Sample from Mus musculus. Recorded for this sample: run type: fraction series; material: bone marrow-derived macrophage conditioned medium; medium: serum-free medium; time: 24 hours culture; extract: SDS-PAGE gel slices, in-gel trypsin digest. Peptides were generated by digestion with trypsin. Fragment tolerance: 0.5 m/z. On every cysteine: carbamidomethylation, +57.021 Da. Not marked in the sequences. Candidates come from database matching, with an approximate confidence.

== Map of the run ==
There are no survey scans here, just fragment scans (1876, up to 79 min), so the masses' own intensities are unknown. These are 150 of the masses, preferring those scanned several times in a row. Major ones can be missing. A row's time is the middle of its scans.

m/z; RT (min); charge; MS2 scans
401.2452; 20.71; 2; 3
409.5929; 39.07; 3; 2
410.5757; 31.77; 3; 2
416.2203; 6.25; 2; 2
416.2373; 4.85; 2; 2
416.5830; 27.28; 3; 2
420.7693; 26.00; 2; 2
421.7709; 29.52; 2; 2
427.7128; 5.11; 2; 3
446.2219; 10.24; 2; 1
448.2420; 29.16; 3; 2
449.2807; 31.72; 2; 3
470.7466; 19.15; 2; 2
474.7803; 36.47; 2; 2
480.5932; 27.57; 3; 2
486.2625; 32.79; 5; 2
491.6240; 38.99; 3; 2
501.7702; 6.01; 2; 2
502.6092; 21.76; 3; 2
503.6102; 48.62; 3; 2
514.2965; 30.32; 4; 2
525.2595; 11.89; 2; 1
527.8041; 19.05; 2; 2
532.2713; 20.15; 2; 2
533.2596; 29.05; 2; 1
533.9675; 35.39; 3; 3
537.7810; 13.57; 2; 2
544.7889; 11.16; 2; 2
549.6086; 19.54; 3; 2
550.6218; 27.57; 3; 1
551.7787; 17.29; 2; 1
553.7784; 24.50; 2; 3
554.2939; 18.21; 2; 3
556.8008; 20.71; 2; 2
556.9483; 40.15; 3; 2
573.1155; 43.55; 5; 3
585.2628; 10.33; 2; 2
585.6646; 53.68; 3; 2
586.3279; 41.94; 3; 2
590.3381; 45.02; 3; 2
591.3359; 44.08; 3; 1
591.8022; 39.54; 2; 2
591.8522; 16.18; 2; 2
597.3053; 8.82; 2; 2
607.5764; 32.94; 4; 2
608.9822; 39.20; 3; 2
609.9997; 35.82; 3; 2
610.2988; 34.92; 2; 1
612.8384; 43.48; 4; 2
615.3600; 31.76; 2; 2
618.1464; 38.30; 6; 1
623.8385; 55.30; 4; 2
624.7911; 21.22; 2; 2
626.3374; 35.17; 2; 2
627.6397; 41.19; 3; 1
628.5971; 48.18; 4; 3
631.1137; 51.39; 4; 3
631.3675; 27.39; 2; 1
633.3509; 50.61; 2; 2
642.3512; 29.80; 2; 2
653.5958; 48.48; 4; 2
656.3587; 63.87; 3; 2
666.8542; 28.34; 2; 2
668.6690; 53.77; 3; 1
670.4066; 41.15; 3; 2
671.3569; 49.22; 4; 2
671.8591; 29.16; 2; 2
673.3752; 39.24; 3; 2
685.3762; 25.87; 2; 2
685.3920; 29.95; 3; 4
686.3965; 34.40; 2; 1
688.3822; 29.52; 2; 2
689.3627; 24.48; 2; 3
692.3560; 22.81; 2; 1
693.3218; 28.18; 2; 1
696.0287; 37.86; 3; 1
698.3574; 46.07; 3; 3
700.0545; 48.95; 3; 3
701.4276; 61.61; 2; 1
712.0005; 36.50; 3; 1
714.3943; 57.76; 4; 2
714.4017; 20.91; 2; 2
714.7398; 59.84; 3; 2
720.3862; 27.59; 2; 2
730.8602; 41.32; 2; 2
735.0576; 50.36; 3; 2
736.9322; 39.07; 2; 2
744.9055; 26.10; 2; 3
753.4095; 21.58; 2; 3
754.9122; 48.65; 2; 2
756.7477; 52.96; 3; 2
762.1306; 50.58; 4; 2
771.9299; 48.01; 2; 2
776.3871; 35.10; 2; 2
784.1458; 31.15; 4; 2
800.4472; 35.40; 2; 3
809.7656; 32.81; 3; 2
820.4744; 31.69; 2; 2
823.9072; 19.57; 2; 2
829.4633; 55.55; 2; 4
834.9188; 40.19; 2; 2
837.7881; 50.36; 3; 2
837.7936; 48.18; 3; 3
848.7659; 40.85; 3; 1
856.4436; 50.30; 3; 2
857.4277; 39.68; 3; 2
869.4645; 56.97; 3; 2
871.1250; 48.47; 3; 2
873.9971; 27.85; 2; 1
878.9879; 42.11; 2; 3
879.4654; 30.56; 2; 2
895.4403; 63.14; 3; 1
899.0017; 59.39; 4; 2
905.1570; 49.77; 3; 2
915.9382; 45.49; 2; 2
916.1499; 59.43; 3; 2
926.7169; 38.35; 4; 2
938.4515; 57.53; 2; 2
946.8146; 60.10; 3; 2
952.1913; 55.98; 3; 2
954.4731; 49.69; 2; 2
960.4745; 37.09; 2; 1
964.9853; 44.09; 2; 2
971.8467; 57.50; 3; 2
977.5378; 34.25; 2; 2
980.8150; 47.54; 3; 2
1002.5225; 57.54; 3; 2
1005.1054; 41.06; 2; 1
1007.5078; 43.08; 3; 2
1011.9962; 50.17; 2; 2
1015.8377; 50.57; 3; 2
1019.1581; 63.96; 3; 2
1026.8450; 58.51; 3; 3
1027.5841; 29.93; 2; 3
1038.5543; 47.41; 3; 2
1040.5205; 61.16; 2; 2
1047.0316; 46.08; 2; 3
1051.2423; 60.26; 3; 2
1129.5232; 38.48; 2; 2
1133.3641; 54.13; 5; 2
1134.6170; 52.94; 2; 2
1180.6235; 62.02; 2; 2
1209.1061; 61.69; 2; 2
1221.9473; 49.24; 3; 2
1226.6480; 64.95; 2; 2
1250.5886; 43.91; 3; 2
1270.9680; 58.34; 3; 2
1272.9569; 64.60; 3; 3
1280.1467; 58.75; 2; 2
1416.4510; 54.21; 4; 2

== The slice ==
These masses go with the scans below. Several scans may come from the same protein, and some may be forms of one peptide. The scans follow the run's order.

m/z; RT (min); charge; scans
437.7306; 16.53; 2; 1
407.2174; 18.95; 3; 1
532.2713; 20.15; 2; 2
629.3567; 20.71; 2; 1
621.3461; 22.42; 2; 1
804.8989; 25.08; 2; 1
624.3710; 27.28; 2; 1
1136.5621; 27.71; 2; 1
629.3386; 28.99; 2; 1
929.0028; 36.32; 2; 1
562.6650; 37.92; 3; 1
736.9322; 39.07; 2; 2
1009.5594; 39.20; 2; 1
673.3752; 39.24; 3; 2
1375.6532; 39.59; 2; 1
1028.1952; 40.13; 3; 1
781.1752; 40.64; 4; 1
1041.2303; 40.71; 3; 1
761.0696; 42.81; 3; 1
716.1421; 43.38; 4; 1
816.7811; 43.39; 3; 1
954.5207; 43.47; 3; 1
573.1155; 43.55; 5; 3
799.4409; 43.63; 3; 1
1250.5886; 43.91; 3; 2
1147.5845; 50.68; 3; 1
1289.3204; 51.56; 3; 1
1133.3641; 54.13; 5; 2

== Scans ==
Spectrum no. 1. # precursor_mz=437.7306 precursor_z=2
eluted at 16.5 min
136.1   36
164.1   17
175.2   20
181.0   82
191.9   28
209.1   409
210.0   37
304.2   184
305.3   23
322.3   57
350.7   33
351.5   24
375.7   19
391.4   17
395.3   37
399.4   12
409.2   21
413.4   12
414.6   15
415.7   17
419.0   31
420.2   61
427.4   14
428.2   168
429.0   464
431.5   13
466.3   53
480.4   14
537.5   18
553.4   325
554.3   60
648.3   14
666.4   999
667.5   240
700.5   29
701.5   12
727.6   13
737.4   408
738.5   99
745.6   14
Best candidate: HALSAGYR
Posterior probability: 99%
Fragment matches: Y immonium = 136.1, y1 = 175.2, a2 = 181.0, b2 = 209.1, b3-H2O = 304.2, b3 = 322.3, b7²⁺ = 350.7, y3 = 395.3, b4 = 409.2, precursor-H2O²⁺ = 429.0, y4 = 466.3, b5 = 480.4, y5 = 553.4, y5 iso1 = 554.3, y6 = 666.4, y6 iso1 = 667.5, b7 = 700.5, b7 iso1 = 701.5, y7 = 737.4, y7 iso1 = 738.5

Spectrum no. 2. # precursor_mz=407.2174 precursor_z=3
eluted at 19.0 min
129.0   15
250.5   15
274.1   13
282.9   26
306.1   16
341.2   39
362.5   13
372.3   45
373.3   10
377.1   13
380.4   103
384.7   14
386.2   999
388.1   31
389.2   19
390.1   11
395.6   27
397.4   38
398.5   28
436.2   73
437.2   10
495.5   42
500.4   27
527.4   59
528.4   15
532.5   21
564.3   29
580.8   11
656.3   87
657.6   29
Best candidate: RAIWEKNM[+15.9949]R
Posterior probability: 90%
Fragment matches: y4²⁺ = 282.9, b3 = 341.2, y3 = 436.2, y3 iso1 = 437.2, b4 = 527.4, b4 iso1 = 528.4, y8²⁺ = 532.5, y4 = 564.3, b5 = 656.3

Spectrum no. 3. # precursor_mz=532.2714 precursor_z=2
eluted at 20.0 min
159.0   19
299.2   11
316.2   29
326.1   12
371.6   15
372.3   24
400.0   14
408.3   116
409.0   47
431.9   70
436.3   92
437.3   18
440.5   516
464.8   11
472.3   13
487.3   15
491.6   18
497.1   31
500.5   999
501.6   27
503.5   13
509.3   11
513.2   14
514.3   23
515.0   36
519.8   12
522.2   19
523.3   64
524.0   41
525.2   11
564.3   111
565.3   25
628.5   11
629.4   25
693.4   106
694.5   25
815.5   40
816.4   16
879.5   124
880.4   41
Against scan 2, this peptide measures about 156.10 Da lighter. Recurring here: that scan's y3 and y4. Shifted by that mass: that scan's b5 to 500.5 (b4 here).
Best candidate: AIWEKNM[+15.9949]R
Posterior probability: 99%
Fragment matches: y3 = 436.3, y3 iso1 = 437.3, y6²⁺ = 440.5, y7²⁺ = 497.1, b4 = 500.5, b4 iso1 = 501.6, precursor-H2O²⁺ = 523.3, y4 = 564.3, y4 iso1 = 565.3, y5 = 693.4, y5 iso1 = 694.5, y6 = 879.5, y6 iso1 = 880.4

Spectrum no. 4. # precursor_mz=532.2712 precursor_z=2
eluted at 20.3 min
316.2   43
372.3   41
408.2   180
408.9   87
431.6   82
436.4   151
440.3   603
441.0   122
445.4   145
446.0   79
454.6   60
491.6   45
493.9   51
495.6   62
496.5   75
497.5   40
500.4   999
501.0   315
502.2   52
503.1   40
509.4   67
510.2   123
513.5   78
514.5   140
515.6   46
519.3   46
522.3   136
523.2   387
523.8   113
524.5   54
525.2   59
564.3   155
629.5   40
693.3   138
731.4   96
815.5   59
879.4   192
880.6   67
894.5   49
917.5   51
Same precursor as scan 3 and at about the same time. The peaks in common include that scan's b4, y3, y4, y5, y6 and y6²⁺.
Best candidate: AIWEKNM[+15.9949]R
Posterior probability: 99%
Fragment matches: y3 = 436.4, y6²⁺ = 440.3, b7²⁺ = 445.4, b4 = 500.4, precursor-H2O²⁺ = 523.2, y4 = 564.3, y5 = 693.3, y6 = 879.4, y6 iso1 = 880.6

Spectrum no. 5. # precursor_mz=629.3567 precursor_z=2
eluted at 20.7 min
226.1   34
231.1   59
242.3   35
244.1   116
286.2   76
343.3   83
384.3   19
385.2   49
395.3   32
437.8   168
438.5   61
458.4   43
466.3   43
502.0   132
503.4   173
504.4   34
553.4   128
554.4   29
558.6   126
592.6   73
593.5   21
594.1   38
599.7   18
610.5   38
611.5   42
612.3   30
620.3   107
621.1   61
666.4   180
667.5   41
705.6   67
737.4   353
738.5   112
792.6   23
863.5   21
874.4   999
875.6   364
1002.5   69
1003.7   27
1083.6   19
Relative to scan 1, the neutral mass is about 383.25 Da heavier. Recurring here: that scan's y3, y4, y5, y6 and y7. Shifted by that mass: that scan's b2 to 592.6 (b6 here), b3 to 705.6 (b7 here), b4 to 792.6 (b8 here), b5 to 863.5 (b9 here), b7 to 1083.6 (b11 here).
Best candidate: AAIKHALSAGYR
Posterior probability: 99%
Fragment matches: b4 = 384.3, y3 = 395.3, y8²⁺ = 437.8, y4 = 466.3, y9²⁺ = 502.0, b5-H2O = 503.4, y5 = 553.4, y5 iso1 = 554.4, y10²⁺ = 558.6, b6 = 592.6, b6 iso1 = 593.5, y11²⁺ = 594.1, precursor-H2O²⁺ = 620.3, y6 = 666.4, y6 iso1 = 667.5, b7 = 705.6, y7 = 737.4, y7 iso1 = 738.5, b8 = 792.6, b9 = 863.5, y8 = 874.4, y8 iso1 = 875.6, y9 = 1002.5, y9 iso1 = 1003.7, b11 = 1083.6

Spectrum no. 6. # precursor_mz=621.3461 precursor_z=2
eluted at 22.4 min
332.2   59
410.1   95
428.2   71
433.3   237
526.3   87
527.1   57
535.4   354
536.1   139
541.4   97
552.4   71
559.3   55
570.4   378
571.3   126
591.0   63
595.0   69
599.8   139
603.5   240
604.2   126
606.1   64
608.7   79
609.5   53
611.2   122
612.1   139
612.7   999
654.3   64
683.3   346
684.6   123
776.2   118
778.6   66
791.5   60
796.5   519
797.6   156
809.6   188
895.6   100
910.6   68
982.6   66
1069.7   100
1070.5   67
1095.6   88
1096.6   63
Best candidate: TASSVLLHTGQK
Posterior probability: 99%
Fragment matches: y3 = 332.2, b5-H2O = 428.2, y4 = 433.3, y10-H2O²⁺ = 526.3, y10²⁺ = 535.4, b6-H2O = 541.4, y5-H2O = 552.4, b6 = 559.3, y5 = 570.4, y5 iso1 = 571.3, precursor-H2O²⁺ = 612.7, y6 = 683.3, y7-H2O = 778.6, b8-H2O = 791.5, y7 = 796.5, y7 iso1 = 797.6, b8 = 809.6, y8 = 895.6, b9 = 910.6, y9 = 982.6, y10 = 1069.7, y10 iso1 = 1070.5, b11 = 1095.6, b11 iso1 = 1096.6

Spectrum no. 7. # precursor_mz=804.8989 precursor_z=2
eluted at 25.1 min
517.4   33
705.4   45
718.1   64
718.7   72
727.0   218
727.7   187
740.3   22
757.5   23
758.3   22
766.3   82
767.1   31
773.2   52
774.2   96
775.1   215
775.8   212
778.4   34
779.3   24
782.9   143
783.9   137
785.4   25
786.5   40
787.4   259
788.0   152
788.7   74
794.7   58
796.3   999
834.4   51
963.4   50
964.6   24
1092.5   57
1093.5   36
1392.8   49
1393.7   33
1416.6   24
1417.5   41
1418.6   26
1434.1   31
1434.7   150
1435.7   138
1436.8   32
Best candidate: RLYGTNEEEWRR
Posterior probability: 99%
Fragment matches: y3 = 517.4, b6 = 705.4, y11²⁺ = 727.0, y5-H2O = 757.5, precursor-H2O²⁺ = 796.3, b7 = 834.4, b8 = 963.4, b8 iso1 = 964.6, b9 = 1092.5, b9 iso1 = 1093.5, b11-H2O = 1416.6, b11-NH3 = 1417.5, b11-NH3 iso1 = 1418.6, b11 = 1434.7, b11 iso1 = 1435.7

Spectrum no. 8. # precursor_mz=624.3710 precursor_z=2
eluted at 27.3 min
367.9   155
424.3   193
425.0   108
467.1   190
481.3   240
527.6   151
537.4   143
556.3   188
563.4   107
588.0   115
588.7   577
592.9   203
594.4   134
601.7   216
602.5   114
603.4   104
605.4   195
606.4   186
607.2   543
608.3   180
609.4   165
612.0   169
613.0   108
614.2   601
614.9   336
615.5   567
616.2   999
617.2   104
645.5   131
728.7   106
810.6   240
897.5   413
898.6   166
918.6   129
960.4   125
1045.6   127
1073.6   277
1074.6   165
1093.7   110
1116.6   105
Best candidate: HGRSPAQILLR
Posterior probability: 99%
Fragment matches: b7²⁺ = 367.9, y9²⁺ = 527.6, precursor-H2O²⁺ = 615.5, y7 = 810.6, y8 = 897.5, y8 iso1 = 898.6, b9 = 960.4, b10 = 1073.6, b10 iso1 = 1074.6, y10-NH3 = 1093.7

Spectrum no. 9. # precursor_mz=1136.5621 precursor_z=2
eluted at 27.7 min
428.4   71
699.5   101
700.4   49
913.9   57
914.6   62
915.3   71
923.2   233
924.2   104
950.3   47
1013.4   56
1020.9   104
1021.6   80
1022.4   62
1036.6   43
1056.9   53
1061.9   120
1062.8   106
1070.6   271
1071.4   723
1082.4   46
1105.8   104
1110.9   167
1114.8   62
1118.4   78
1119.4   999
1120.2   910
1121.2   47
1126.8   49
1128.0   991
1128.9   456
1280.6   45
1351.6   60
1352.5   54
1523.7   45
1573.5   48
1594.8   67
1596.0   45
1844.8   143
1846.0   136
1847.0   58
Best candidate: IAKDRDNHCGLATAASYPVVN
Posterior probability: 98%
Fragment matches: b6 = 699.5, b6 iso1 = 700.4, y17²⁺ or b17²⁺ = 923.2, b8 = 950.3, b20²⁺ = 1070.6, y11 = 1105.8, b9 = 1110.9, precursor-H2O²⁺ = 1128.0, b11 = 1280.6, b12 = 1351.6, b12 iso1 = 1352.5, b14 = 1523.7, b15 = 1594.8, y17 or b17 = 1844.8

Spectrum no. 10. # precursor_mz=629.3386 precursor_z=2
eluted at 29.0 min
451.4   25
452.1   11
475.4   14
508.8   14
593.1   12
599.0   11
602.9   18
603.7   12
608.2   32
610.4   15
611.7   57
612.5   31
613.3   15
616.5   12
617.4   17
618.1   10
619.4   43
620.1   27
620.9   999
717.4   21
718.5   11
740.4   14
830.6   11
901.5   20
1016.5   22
Best candidate: QLDALNKNWR
Posterior probability: 99%
Fragment matches: y7²⁺ = 451.4, y5 = 717.4, y5 iso1 = 718.5, y8 = 1016.5

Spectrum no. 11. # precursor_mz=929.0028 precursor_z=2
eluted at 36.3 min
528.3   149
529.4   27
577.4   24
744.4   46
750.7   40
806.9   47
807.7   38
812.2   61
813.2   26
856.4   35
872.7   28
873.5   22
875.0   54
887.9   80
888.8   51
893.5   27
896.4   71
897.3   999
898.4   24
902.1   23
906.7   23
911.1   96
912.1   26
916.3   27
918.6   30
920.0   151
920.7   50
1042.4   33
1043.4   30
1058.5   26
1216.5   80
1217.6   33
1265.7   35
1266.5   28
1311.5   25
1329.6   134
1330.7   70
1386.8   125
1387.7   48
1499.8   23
Best candidate: M[+15.9949]PLIGLGTWKSEPGQVK
Posterior probability: 99%
Fragment matches: b5 or y5 = 528.3, y7 = 744.4, precursor-H2O²⁺ = 920.0, y9 = 1058.5, y11 = 1216.5, y11 iso1 = 1217.6, b12 or y12 = 1329.6, y13 = 1386.8, y13 iso1 = 1387.7, y14 = 1499.8

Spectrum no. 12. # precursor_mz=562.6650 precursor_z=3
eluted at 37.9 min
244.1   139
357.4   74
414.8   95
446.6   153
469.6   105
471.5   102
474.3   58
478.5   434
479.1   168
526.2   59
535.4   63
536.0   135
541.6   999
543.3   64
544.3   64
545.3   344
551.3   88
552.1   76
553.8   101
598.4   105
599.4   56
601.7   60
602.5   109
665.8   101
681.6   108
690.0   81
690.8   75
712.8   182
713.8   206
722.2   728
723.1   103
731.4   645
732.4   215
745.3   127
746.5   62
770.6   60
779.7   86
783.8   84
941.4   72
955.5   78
Best candidate: GRLFQEPLM[+15.9949]LKIPK
Posterior probability: 99%
Fragment matches: y2 = 244.1, y3 = 357.4, b7²⁺ = 414.8, b8²⁺ = 471.5, b4 = 474.3, y8²⁺ = 478.5, b9-H2O²⁺ = 536.0, b9²⁺ = 545.3, y5 = 598.4, b10²⁺ = 601.7, b5 = 602.5, b11²⁺ = 665.8, b12-H2O²⁺ = 712.8, b12²⁺ = 722.2, b6 = 731.4, b6 iso1 = 732.4, y6 = 745.3, b13²⁺ = 770.6, b8 = 941.4, y8 = 955.5

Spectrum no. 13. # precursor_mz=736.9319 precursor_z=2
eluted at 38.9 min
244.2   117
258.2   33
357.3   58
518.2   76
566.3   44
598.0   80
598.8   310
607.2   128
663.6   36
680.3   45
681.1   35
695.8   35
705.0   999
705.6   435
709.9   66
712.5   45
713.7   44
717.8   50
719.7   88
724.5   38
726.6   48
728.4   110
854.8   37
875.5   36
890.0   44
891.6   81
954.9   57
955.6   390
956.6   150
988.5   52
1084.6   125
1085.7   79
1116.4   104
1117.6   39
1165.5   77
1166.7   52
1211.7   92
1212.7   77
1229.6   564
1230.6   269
Compared with scan 12, the neutral mass is about 213.12 Da lighter. Recurring here: scan 12's y2, y3 and y8. Shifted by that mass: scan 12's b6 to 518.2 (b4 here).
Best candidate: LFQEPLM[+15.9949]LKIPK
Posterior probability: 99%
Fragment matches: y2 = 244.2, y3 = 357.3, b4 = 518.2, y10-H2O²⁺ = 598.0, y10²⁺ = 607.2, b7 = 875.5, y8 = 955.6, y8 iso1 = 956.6, b8 = 988.5, y9 = 1084.6, y9 iso1 = 1085.7, b9 = 1116.4, b9 iso1 = 1117.6, b10-H2O = 1211.7, b10 = 1229.6, b10 iso1 = 1230.6

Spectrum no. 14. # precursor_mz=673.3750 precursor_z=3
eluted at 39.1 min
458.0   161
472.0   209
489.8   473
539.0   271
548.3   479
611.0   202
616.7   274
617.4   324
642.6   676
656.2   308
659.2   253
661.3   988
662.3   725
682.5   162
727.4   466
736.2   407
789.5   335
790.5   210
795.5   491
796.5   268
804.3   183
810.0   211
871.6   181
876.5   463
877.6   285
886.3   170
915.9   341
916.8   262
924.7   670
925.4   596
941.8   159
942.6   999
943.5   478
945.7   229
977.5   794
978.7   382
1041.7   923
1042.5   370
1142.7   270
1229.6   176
Best candidate: AVPREELFVTSKLWNTK
Posterior probability: 99%
Fragment matches: b8²⁺ = 472.0, y9²⁺ = 539.0, y4 = 548.3, y15³⁺ = 616.7, y5 = 661.3, b6 = 682.5, b13²⁺ = 736.2, y6 = 789.5, y6 iso1 = 790.5, b7 = 795.5, b7 iso1 = 796.5, y7 = 876.5, y7 iso1 = 877.6, b15²⁺ = 886.3, y15²⁺ = 924.7, b8 = 942.6, b8 iso1 = 943.5, y8 = 977.5, y8 iso1 = 978.7, b9 = 1041.7, b9 iso1 = 1042.5, b10 = 1142.7, b11 = 1229.6

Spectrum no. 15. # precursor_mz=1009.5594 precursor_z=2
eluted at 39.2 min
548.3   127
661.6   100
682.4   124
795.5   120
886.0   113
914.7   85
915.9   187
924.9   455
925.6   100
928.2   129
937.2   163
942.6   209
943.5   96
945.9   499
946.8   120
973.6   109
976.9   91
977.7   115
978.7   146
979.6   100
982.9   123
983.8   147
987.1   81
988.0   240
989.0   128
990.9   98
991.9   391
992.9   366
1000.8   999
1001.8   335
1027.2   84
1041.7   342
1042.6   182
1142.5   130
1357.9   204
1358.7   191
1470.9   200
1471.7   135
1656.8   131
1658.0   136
The same neutral mass as scan 14, in a different charge state and at about the same time. Shared peaks include scan 14's b6, b7, b8, b9, y4, y5, y8 and y15²⁺.
Best candidate: AVPREELFVTSKLWNTK
Posterior probability: 99%
Fragment matches: y4 = 548.3, y5 = 661.6, b6 = 682.4, b7 = 795.5, y15²⁺ = 924.9, b8-NH3 = 925.6, b8 = 942.6, b8 iso1 = 943.5, y8 = 977.7, precursor-H2O²⁺ = 1000.8, b9 = 1041.7, b9 iso1 = 1042.6, b12 = 1357.9, b12 iso1 = 1358.7, b13 = 1470.9, b13 iso1 = 1471.7, b14 = 1656.8, b14 iso1 = 1658.0

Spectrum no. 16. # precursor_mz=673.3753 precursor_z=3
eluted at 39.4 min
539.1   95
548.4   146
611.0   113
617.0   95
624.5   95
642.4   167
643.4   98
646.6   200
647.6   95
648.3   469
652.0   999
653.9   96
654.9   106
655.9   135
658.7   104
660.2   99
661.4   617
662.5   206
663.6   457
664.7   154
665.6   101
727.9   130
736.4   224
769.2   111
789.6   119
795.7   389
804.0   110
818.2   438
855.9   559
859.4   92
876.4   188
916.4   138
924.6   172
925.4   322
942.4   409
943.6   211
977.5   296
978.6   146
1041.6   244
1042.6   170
The same neutral mass as scan 15, at another charge and at about the same time. Shared peaks include scan 15's b9, y4, y5 and y8.
Best candidate: AVPREELFVTSKLWNTK
Posterior probability: 99%
Fragment matches: y9²⁺ = 539.1, y4 = 548.4, y5 = 661.4, y5 iso1 = 662.5, y6 = 789.6, y7 or y14²⁺ = 876.4, y15²⁺ or b8-H2O = 924.6, y8 = 977.5, y8 iso1 = 978.6, b9 = 1041.6, b9 iso1 = 1042.6

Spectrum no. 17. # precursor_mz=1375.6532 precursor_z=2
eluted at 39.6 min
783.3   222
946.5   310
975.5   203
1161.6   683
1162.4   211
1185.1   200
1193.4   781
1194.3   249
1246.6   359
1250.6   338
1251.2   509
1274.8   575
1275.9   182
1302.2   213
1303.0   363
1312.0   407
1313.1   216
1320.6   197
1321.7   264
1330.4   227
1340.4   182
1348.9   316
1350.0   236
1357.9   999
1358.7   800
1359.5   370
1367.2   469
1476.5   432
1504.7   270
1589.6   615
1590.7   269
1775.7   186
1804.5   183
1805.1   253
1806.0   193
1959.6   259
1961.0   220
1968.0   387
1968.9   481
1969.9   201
Best candidate: HIDCASVYGNETEIGEALKESVGSGK
Posterior probability: 90%
Fragment matches: b7 = 783.3, b8 = 946.5, y10 = 975.5, y12 = 1161.6, y23²⁺ = 1193.4, b11 = 1246.6, y24²⁺ = 1250.6, y13 = 1274.8, y13 iso1 = 1275.9, b12-NH3 = 1330.4, b13 = 1476.5, y15 = 1504.7, b14 = 1589.6, b14 iso1 = 1590.7, b16 = 1775.7, y18 = 1805.1, y18 iso1 = 1806.0, b18 = 1959.6, y19 = 1968.0, y19 iso1 = 1968.9

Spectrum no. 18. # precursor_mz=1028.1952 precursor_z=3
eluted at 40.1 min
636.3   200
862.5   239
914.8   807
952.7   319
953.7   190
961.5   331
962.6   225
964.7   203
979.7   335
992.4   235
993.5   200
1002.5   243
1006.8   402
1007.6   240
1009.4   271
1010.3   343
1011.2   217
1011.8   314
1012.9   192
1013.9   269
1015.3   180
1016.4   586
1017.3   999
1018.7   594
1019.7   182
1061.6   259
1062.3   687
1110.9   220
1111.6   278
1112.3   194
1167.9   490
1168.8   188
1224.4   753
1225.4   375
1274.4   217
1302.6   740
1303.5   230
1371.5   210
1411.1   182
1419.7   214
Best candidate: NLDHGVLLVGYGYEGTDSNKNKYWLVK
Posterior probability: 90%
Fragment matches: b6 = 636.3, b8 = 862.5, y25³⁺ = 952.7, b9 = 961.5, b9 iso1 = 962.6, b26³⁺ = 979.7, b10 = 1018.7, b10 iso1 = 1019.7, y18²⁺ or y8-NH3 = 1061.6, y19²⁺ = 1110.9, y20²⁺ = 1167.9, y21²⁺ = 1224.4, y23²⁺ = 1302.6

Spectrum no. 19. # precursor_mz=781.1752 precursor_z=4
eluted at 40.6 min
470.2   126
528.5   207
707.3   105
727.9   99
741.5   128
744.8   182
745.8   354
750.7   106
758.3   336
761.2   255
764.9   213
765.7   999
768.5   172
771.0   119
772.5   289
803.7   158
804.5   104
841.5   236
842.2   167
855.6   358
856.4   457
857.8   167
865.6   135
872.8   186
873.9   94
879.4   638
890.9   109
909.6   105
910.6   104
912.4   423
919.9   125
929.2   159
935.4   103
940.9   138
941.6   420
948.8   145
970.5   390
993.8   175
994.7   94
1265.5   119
Best candidate: [+42.0106]-TASSVLLHTGQKM[+15.9949]PLIGLGTWKSEPGQVK
Posterior probability: 90%
Fragment matches: y5 = 528.5, b13²⁺ = 707.3, y7 = 744.8, y14²⁺ = 750.7, y23³⁺ = 841.5, y16²⁺ = 855.6, y8 = 872.8, y8 iso1 = 873.9, y17²⁺ = 929.2

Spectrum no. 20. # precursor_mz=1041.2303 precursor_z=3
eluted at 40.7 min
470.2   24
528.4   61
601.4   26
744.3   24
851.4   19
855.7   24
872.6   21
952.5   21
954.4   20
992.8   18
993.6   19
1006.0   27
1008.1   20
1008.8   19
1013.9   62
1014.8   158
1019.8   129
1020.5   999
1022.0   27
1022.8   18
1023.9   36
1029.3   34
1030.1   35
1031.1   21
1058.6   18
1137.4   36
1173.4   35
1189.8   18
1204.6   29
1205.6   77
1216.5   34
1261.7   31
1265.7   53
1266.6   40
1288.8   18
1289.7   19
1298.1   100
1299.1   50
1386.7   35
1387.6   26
Same neutral mass as scan 19, in a different charge state and at about the same time. Recurring here: that scan's y5, y7, y8 and y16²⁺.
Best candidate: [+42.0106]-TASSVLLHTGQKM[+15.9949]PLIGLGTWKSEPGQVK
Posterior probability: 90%
Fragment matches: b5-H2O = 470.2, y5 = 528.4, b6 = 601.4, y7 = 744.3, b8 = 851.4, y16²⁺ = 855.7, y8 = 872.6, b9 = 952.5, y9 = 1058.6, b11 = 1137.4, y22²⁺ = 1204.6, y11 = 1216.5, b12 = 1265.7, b12 iso1 = 1266.6, b24²⁺ = 1298.1, y13 = 1386.7, y13 iso1 = 1387.6

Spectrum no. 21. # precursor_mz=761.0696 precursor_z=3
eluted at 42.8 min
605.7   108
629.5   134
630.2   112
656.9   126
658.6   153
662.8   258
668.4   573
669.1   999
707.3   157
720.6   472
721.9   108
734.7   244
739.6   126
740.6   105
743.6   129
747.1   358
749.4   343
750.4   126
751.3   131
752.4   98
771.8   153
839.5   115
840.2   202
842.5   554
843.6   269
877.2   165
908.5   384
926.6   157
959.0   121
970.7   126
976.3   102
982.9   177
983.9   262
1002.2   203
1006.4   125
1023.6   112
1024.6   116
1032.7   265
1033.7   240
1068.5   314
Best candidate: YDSTHYKETWKALEVLVAK
Posterior probability: 99%
Fragment matches: y11²⁺ = 629.5, y6 = 658.6, b11²⁺ = 720.6, b12-H2O²⁺ = 747.1, b6-H2O or y13-H2O²⁺ = 749.4, y7 = 771.8, y8 = 842.5, y8 iso1 = 843.6, b14²⁺ = 877.2, y15²⁺ = 908.5, b15²⁺ = 926.6, y16²⁺ = 959.0, y9 = 970.7, y17²⁺ = 1002.2, b8 = 1024.6, b17²⁺ = 1032.7, b18²⁺ = 1068.5

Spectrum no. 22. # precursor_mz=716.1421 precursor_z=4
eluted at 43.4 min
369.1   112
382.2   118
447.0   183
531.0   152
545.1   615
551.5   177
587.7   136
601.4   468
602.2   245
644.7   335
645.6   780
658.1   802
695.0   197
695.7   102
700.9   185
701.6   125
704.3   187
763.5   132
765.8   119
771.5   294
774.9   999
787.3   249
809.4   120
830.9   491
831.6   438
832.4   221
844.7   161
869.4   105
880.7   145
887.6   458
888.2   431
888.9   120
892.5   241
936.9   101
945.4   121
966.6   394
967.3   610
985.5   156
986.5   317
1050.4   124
Best candidate: AWRHPDEPVLLEEPVVLALAEKHGR
Posterior probability: 90%
Fragment matches: y3 = 369.1, b6²⁺ = 382.2, b7²⁺ = 447.0, b9²⁺ = 545.1, b10²⁺ = 601.4, y12²⁺ = 645.6, b11²⁺ = 658.1, b6 = 763.5, y14²⁺ = 774.9, b13²⁺ = 787.3, y15²⁺ = 830.9, y16²⁺ = 887.6, b7 = 892.5, y17²⁺ = 936.9, y18²⁺ = 985.5, y19²⁺ = 1050.4

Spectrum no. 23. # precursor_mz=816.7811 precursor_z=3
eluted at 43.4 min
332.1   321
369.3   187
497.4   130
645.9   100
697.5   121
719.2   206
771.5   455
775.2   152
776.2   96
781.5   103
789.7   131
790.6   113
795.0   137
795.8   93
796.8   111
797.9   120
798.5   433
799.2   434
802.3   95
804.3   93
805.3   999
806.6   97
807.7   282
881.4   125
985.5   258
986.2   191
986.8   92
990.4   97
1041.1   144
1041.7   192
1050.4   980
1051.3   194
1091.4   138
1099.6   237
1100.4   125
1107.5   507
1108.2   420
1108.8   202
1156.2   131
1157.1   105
Compared with scan 22, the neutral mass is about 413.22 Da lighter. Shared peaks include scan 22's y3, y12²⁺, y18²⁺ and y19²⁺.
Best candidate: HPDEPVLLEEPVVLALAEKHGR
Posterior probability: 90%
Fragment matches: b3-H2O = 332.1, y3 = 369.3, y4 = 497.4, y12²⁺ = 645.9, y6 = 697.5, b13-H2O²⁺ = 719.2, y21³⁺ = 771.5, y8 = 881.4, y18²⁺ = 985.5, y19²⁺ = 1050.4, y20²⁺ = 1107.5, y21²⁺ = 1156.2

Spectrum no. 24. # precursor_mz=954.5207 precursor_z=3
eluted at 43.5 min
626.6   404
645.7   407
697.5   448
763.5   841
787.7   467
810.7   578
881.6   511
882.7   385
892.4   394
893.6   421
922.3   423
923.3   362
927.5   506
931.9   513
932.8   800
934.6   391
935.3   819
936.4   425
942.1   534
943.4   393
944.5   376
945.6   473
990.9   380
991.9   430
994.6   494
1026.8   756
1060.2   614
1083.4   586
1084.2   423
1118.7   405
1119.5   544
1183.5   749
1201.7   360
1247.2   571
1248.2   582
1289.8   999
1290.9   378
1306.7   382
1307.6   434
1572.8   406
Same neutral mass as scan 22, in a different charge state and at about the same time. Shared peaks include scan 22's b6, b7 and y12²⁺.
Best candidate: AWRHPDEPVLLEEPVVLALAEKHGR
Posterior probability: 90%
Fragment matches: y5 = 626.6, y12²⁺ = 645.7, y6 = 697.5, b6 = 763.5, y7 = 810.7, y8 = 881.6, b7 = 892.4, b16²⁺ = 934.6, y9 = 994.6, b18²⁺ = 1026.8, b19²⁺ = 1083.4, b20²⁺ = 1118.7, b21²⁺ = 1183.5, b10 = 1201.7, b22²⁺ = 1247.2, y12 = 1289.8, y12 iso1 = 1290.9, b13 = 1572.8

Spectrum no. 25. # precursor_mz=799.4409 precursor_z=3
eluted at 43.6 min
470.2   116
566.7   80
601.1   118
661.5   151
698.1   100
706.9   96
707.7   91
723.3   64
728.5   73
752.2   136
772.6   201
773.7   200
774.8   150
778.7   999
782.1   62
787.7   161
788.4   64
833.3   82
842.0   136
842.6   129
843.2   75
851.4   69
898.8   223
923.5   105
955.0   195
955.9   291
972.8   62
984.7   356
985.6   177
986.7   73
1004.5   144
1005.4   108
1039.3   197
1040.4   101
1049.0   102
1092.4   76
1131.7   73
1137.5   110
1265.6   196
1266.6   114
Against scan 20, this peptide measures about 725.37 Da lighter. The peaks in common include scan 20's b8, b11 and b12. Moved by the same mass, divided by the ion's charge: scan 20's y13 to 661.5 (y6 here), y22²⁺ to 842.0 (y15²⁺ here).
Best candidate: [+42.0106]-TASSVLLHTGQKM[+15.9949]PLIGLGTWK
Posterior probability: 99%
Fragment matches: b5-H2O = 470.2, y10²⁺ = 566.7, y6 = 661.5, b13-H2O²⁺ = 698.1, b13²⁺ = 706.9, y13²⁺ = 723.3, y20³⁺ = 728.5, y21³⁺ = 752.2, y15²⁺ = 842.0, b8 = 851.4, y16²⁺ = 898.8, y17²⁺ = 955.0, y9 = 984.7, y9 iso1 = 985.6, y18²⁺ = 1004.5, y19-H2O²⁺ = 1039.3, y10 = 1131.7, b11 = 1137.5, b12 = 1265.6, b12 iso1 = 1266.6

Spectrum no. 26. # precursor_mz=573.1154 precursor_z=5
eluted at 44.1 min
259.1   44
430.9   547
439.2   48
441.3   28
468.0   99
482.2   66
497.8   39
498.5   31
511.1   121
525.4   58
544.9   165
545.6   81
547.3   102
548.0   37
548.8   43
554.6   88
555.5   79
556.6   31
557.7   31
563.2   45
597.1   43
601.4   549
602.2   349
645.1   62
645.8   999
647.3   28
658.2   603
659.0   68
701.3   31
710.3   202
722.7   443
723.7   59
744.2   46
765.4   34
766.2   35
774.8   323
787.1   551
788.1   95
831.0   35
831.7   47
Same neutral mass as scan 22, in a different charge state. Shared peaks include that scan's b9²⁺, b10²⁺, b11²⁺, b13²⁺, y12²⁺, y14²⁺ and y15²⁺.
Best candidate: AWRHPDEPVLLEEPVVLALAEKHGR
Posterior probability: 90%
Fragment matches: y12³⁺ = 430.9, y8²⁺ = 441.3, y13-H2O³⁺ or y13-NH3³⁺ = 468.0, b9²⁺ = 544.9, y10²⁺ = 547.3, y15³⁺ = 554.6, b10²⁺ = 601.4, y12²⁺ = 645.8, b11²⁺ = 658.2, y13²⁺ = 710.3, b12²⁺ or b19³⁺ = 722.7, y14²⁺ = 774.8, b13²⁺ = 787.1, y15²⁺ = 831.0

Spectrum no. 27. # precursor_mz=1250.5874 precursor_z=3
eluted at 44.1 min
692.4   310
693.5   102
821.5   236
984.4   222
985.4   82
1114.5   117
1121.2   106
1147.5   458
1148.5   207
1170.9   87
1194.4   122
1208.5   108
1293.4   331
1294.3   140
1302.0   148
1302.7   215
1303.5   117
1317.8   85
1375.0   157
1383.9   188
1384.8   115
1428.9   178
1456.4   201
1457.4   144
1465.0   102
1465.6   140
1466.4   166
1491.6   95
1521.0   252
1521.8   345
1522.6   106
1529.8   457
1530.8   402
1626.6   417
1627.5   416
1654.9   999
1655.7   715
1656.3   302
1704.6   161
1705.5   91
Best candidate: AVATVGPISVAM[+15.9949]DASHPSLQFYSSGIYYEPNCSSK
Posterior probability: 90%
Fragment matches: y6 = 692.4, y6 iso1 = 693.5, y7 = 821.5, y8 = 984.4, y8 iso1 = 985.4, y19²⁺ = 1114.5, b22-H2O²⁺ = 1121.2, y9 = 1147.5, y9 iso1 = 1148.5, b24-H2O²⁺ = 1208.5, b26-H2O²⁺ = 1293.4, y11 = 1317.8, b27-H2O²⁺ = 1375.0, b27²⁺ or y24-H2O²⁺ = 1383.9, b28-H2O²⁺ = 1456.4, b28²⁺ = 1465.6, y13 = 1491.6, b29-H2O²⁺ or y27²⁺ = 1521.0, b29²⁺ = 1529.8, y29²⁺ = 1626.6, y14 or y30²⁺ = 1654.9, y31²⁺ = 1704.6

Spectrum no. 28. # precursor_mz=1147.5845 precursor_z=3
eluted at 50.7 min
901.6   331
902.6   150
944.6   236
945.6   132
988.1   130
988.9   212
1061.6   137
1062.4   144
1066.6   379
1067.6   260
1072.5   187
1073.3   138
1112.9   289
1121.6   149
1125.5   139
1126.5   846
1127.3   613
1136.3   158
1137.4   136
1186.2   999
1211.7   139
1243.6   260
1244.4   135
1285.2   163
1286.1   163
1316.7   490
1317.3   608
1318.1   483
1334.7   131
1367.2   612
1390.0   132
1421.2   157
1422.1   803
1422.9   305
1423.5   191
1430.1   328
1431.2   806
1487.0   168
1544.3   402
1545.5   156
Best candidate: ILQNIQVFDFTFSPEEM[+15.9949]KQLDALNKNWR
Posterior probability: 90%
Fragment matches: y7 = 901.6, y7 iso1 = 902.6, y15²⁺ = 944.6, y16²⁺ = 988.1, y17²⁺ = 1061.6, y26³⁺ = 1072.5, y21²⁺ = 1316.7, y23²⁺ = 1430.1, y24²⁺ = 1487.0

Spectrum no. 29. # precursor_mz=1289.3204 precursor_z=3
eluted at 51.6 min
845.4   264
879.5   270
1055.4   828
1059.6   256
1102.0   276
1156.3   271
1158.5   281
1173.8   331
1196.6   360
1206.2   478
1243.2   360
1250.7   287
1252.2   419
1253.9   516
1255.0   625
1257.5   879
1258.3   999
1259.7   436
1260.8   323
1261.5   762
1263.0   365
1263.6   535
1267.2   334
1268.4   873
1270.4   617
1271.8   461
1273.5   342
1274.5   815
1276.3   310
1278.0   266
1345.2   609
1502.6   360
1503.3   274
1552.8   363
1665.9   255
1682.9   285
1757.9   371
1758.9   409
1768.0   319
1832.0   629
Best candidate: M[+15.9949]IHTPDADLDVTNILQADEPTTLATNTLDLNSVLGK
Posterior probability: 90%
Fragment matches: y8 = 845.4, y17²⁺ = 879.5, b19²⁺ = 1055.4, y10 = 1059.6, y11-NH3 = 1156.3, y11 = 1173.8, b23²⁺ = 1261.5, y12 = 1274.5, b14 = 1552.8, b15 = 1665.9, y17 = 1757.9, y17 iso1 = 1758.9, b34²⁺ = 1832.0

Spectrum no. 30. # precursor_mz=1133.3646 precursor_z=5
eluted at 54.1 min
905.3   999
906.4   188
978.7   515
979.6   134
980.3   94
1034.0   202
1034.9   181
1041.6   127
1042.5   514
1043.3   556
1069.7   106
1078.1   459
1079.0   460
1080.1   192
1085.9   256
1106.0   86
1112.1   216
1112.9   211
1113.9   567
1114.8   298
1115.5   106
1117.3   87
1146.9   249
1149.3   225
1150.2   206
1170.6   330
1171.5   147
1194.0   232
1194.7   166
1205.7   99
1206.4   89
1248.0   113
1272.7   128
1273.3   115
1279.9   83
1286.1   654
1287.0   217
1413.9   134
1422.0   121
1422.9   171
Best candidate: unidentified

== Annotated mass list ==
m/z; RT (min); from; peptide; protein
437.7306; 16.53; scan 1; HALSAGYR; Akr1a1
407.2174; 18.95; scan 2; RAIWEKNM[+15.9949]R; Ctsl
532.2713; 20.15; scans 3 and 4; AIWEKNM[+15.9949]R; Ctsl
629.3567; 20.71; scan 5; AAIKHALSAGYR; Akr1a1
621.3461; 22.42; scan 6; TASSVLLHTGQK; Akr1a1
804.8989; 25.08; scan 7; RLYGTNEEEWRR; Ctsl
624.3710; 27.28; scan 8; HGRSPAQILLR; Akr1a1
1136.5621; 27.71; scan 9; IAKDRDNHCGLATAASYPVVN; Ctsl
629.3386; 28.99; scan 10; QLDALNKNWR; Akr1a1
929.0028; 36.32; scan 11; M[+15.9949]PLIGLGTWKSEPGQVK; Akr1a1
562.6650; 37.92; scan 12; GRLFQEPLM[+15.9949]LKIPK; Ctsl
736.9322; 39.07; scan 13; LFQEPLM[+15.9949]LKIPK; Ctsl
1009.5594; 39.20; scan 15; AVPREELFVTSKLWNTK; Akr1a1
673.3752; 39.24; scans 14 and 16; AVPREELFVTSKLWNTK; Akr1a1
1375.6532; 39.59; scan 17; HIDCASVYGNETEIGEALKESVGSGK; Akr1a1
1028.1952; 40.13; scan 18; NLDHGVLLVGYGYEGTDSNKNKYWLVK; Ctsl
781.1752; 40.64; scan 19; [+42.0106]-TASSVLLHTGQKM[+15.9949]PLIGLGTWKSEPGQVK; Akr1a1
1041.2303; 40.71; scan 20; [+42.0106]-TASSVLLHTGQKM[+15.9949]PLIGLGTWKSEPGQVK; Akr1a1
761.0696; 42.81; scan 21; YDSTHYKETWKALEVLVAK; Akr1a1
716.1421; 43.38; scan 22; AWRHPDEPVLLEEPVVLALAEKHGR; Akr1a1
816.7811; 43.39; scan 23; HPDEPVLLEEPVVLALAEKHGR; Akr1a1
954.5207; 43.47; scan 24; AWRHPDEPVLLEEPVVLALAEKHGR; Akr1a1
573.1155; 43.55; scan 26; AWRHPDEPVLLEEPVVLALAEKHGR; Akr1a1
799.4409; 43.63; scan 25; [+42.0106]-TASSVLLHTGQKM[+15.9949]PLIGLGTWK; Akr1a1
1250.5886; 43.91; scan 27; AVATVGPISVAM[+15.9949]DASHPSLQFYSSGIYYEPNCSSK; Ctsl
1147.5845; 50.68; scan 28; ILQNIQVFDFTFSPEEM[+15.9949]KQLDALNKNWR; Akr1a1
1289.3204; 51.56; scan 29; M[+15.9949]IHTPDADLDVTNILQADEPTTLATNTLDLNSVLGK; Aimp2
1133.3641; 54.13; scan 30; unlabelled; -

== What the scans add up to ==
- Scans 1, 5, 6, 8, 10, 11, 14, 15, 16, 17, 19, 20, 21, 22, 23, 24, 25, 26 and 28: 14 peptides of Aldo-keto reductase family 1 member A1 (Akr1a1, Q9JII6). These scans cover residues 2-85, 135-153, 219-251 and 270-297 of its 325 residues.
- Scans 2, 3, 4, 7, 9, 12, 13, 18 and 27: 8 peptides of Procathepsin L (Ctsl, P06797). These scans cover residues 38-57, 103-116, 238-299 and 314-334 of its 334 residues.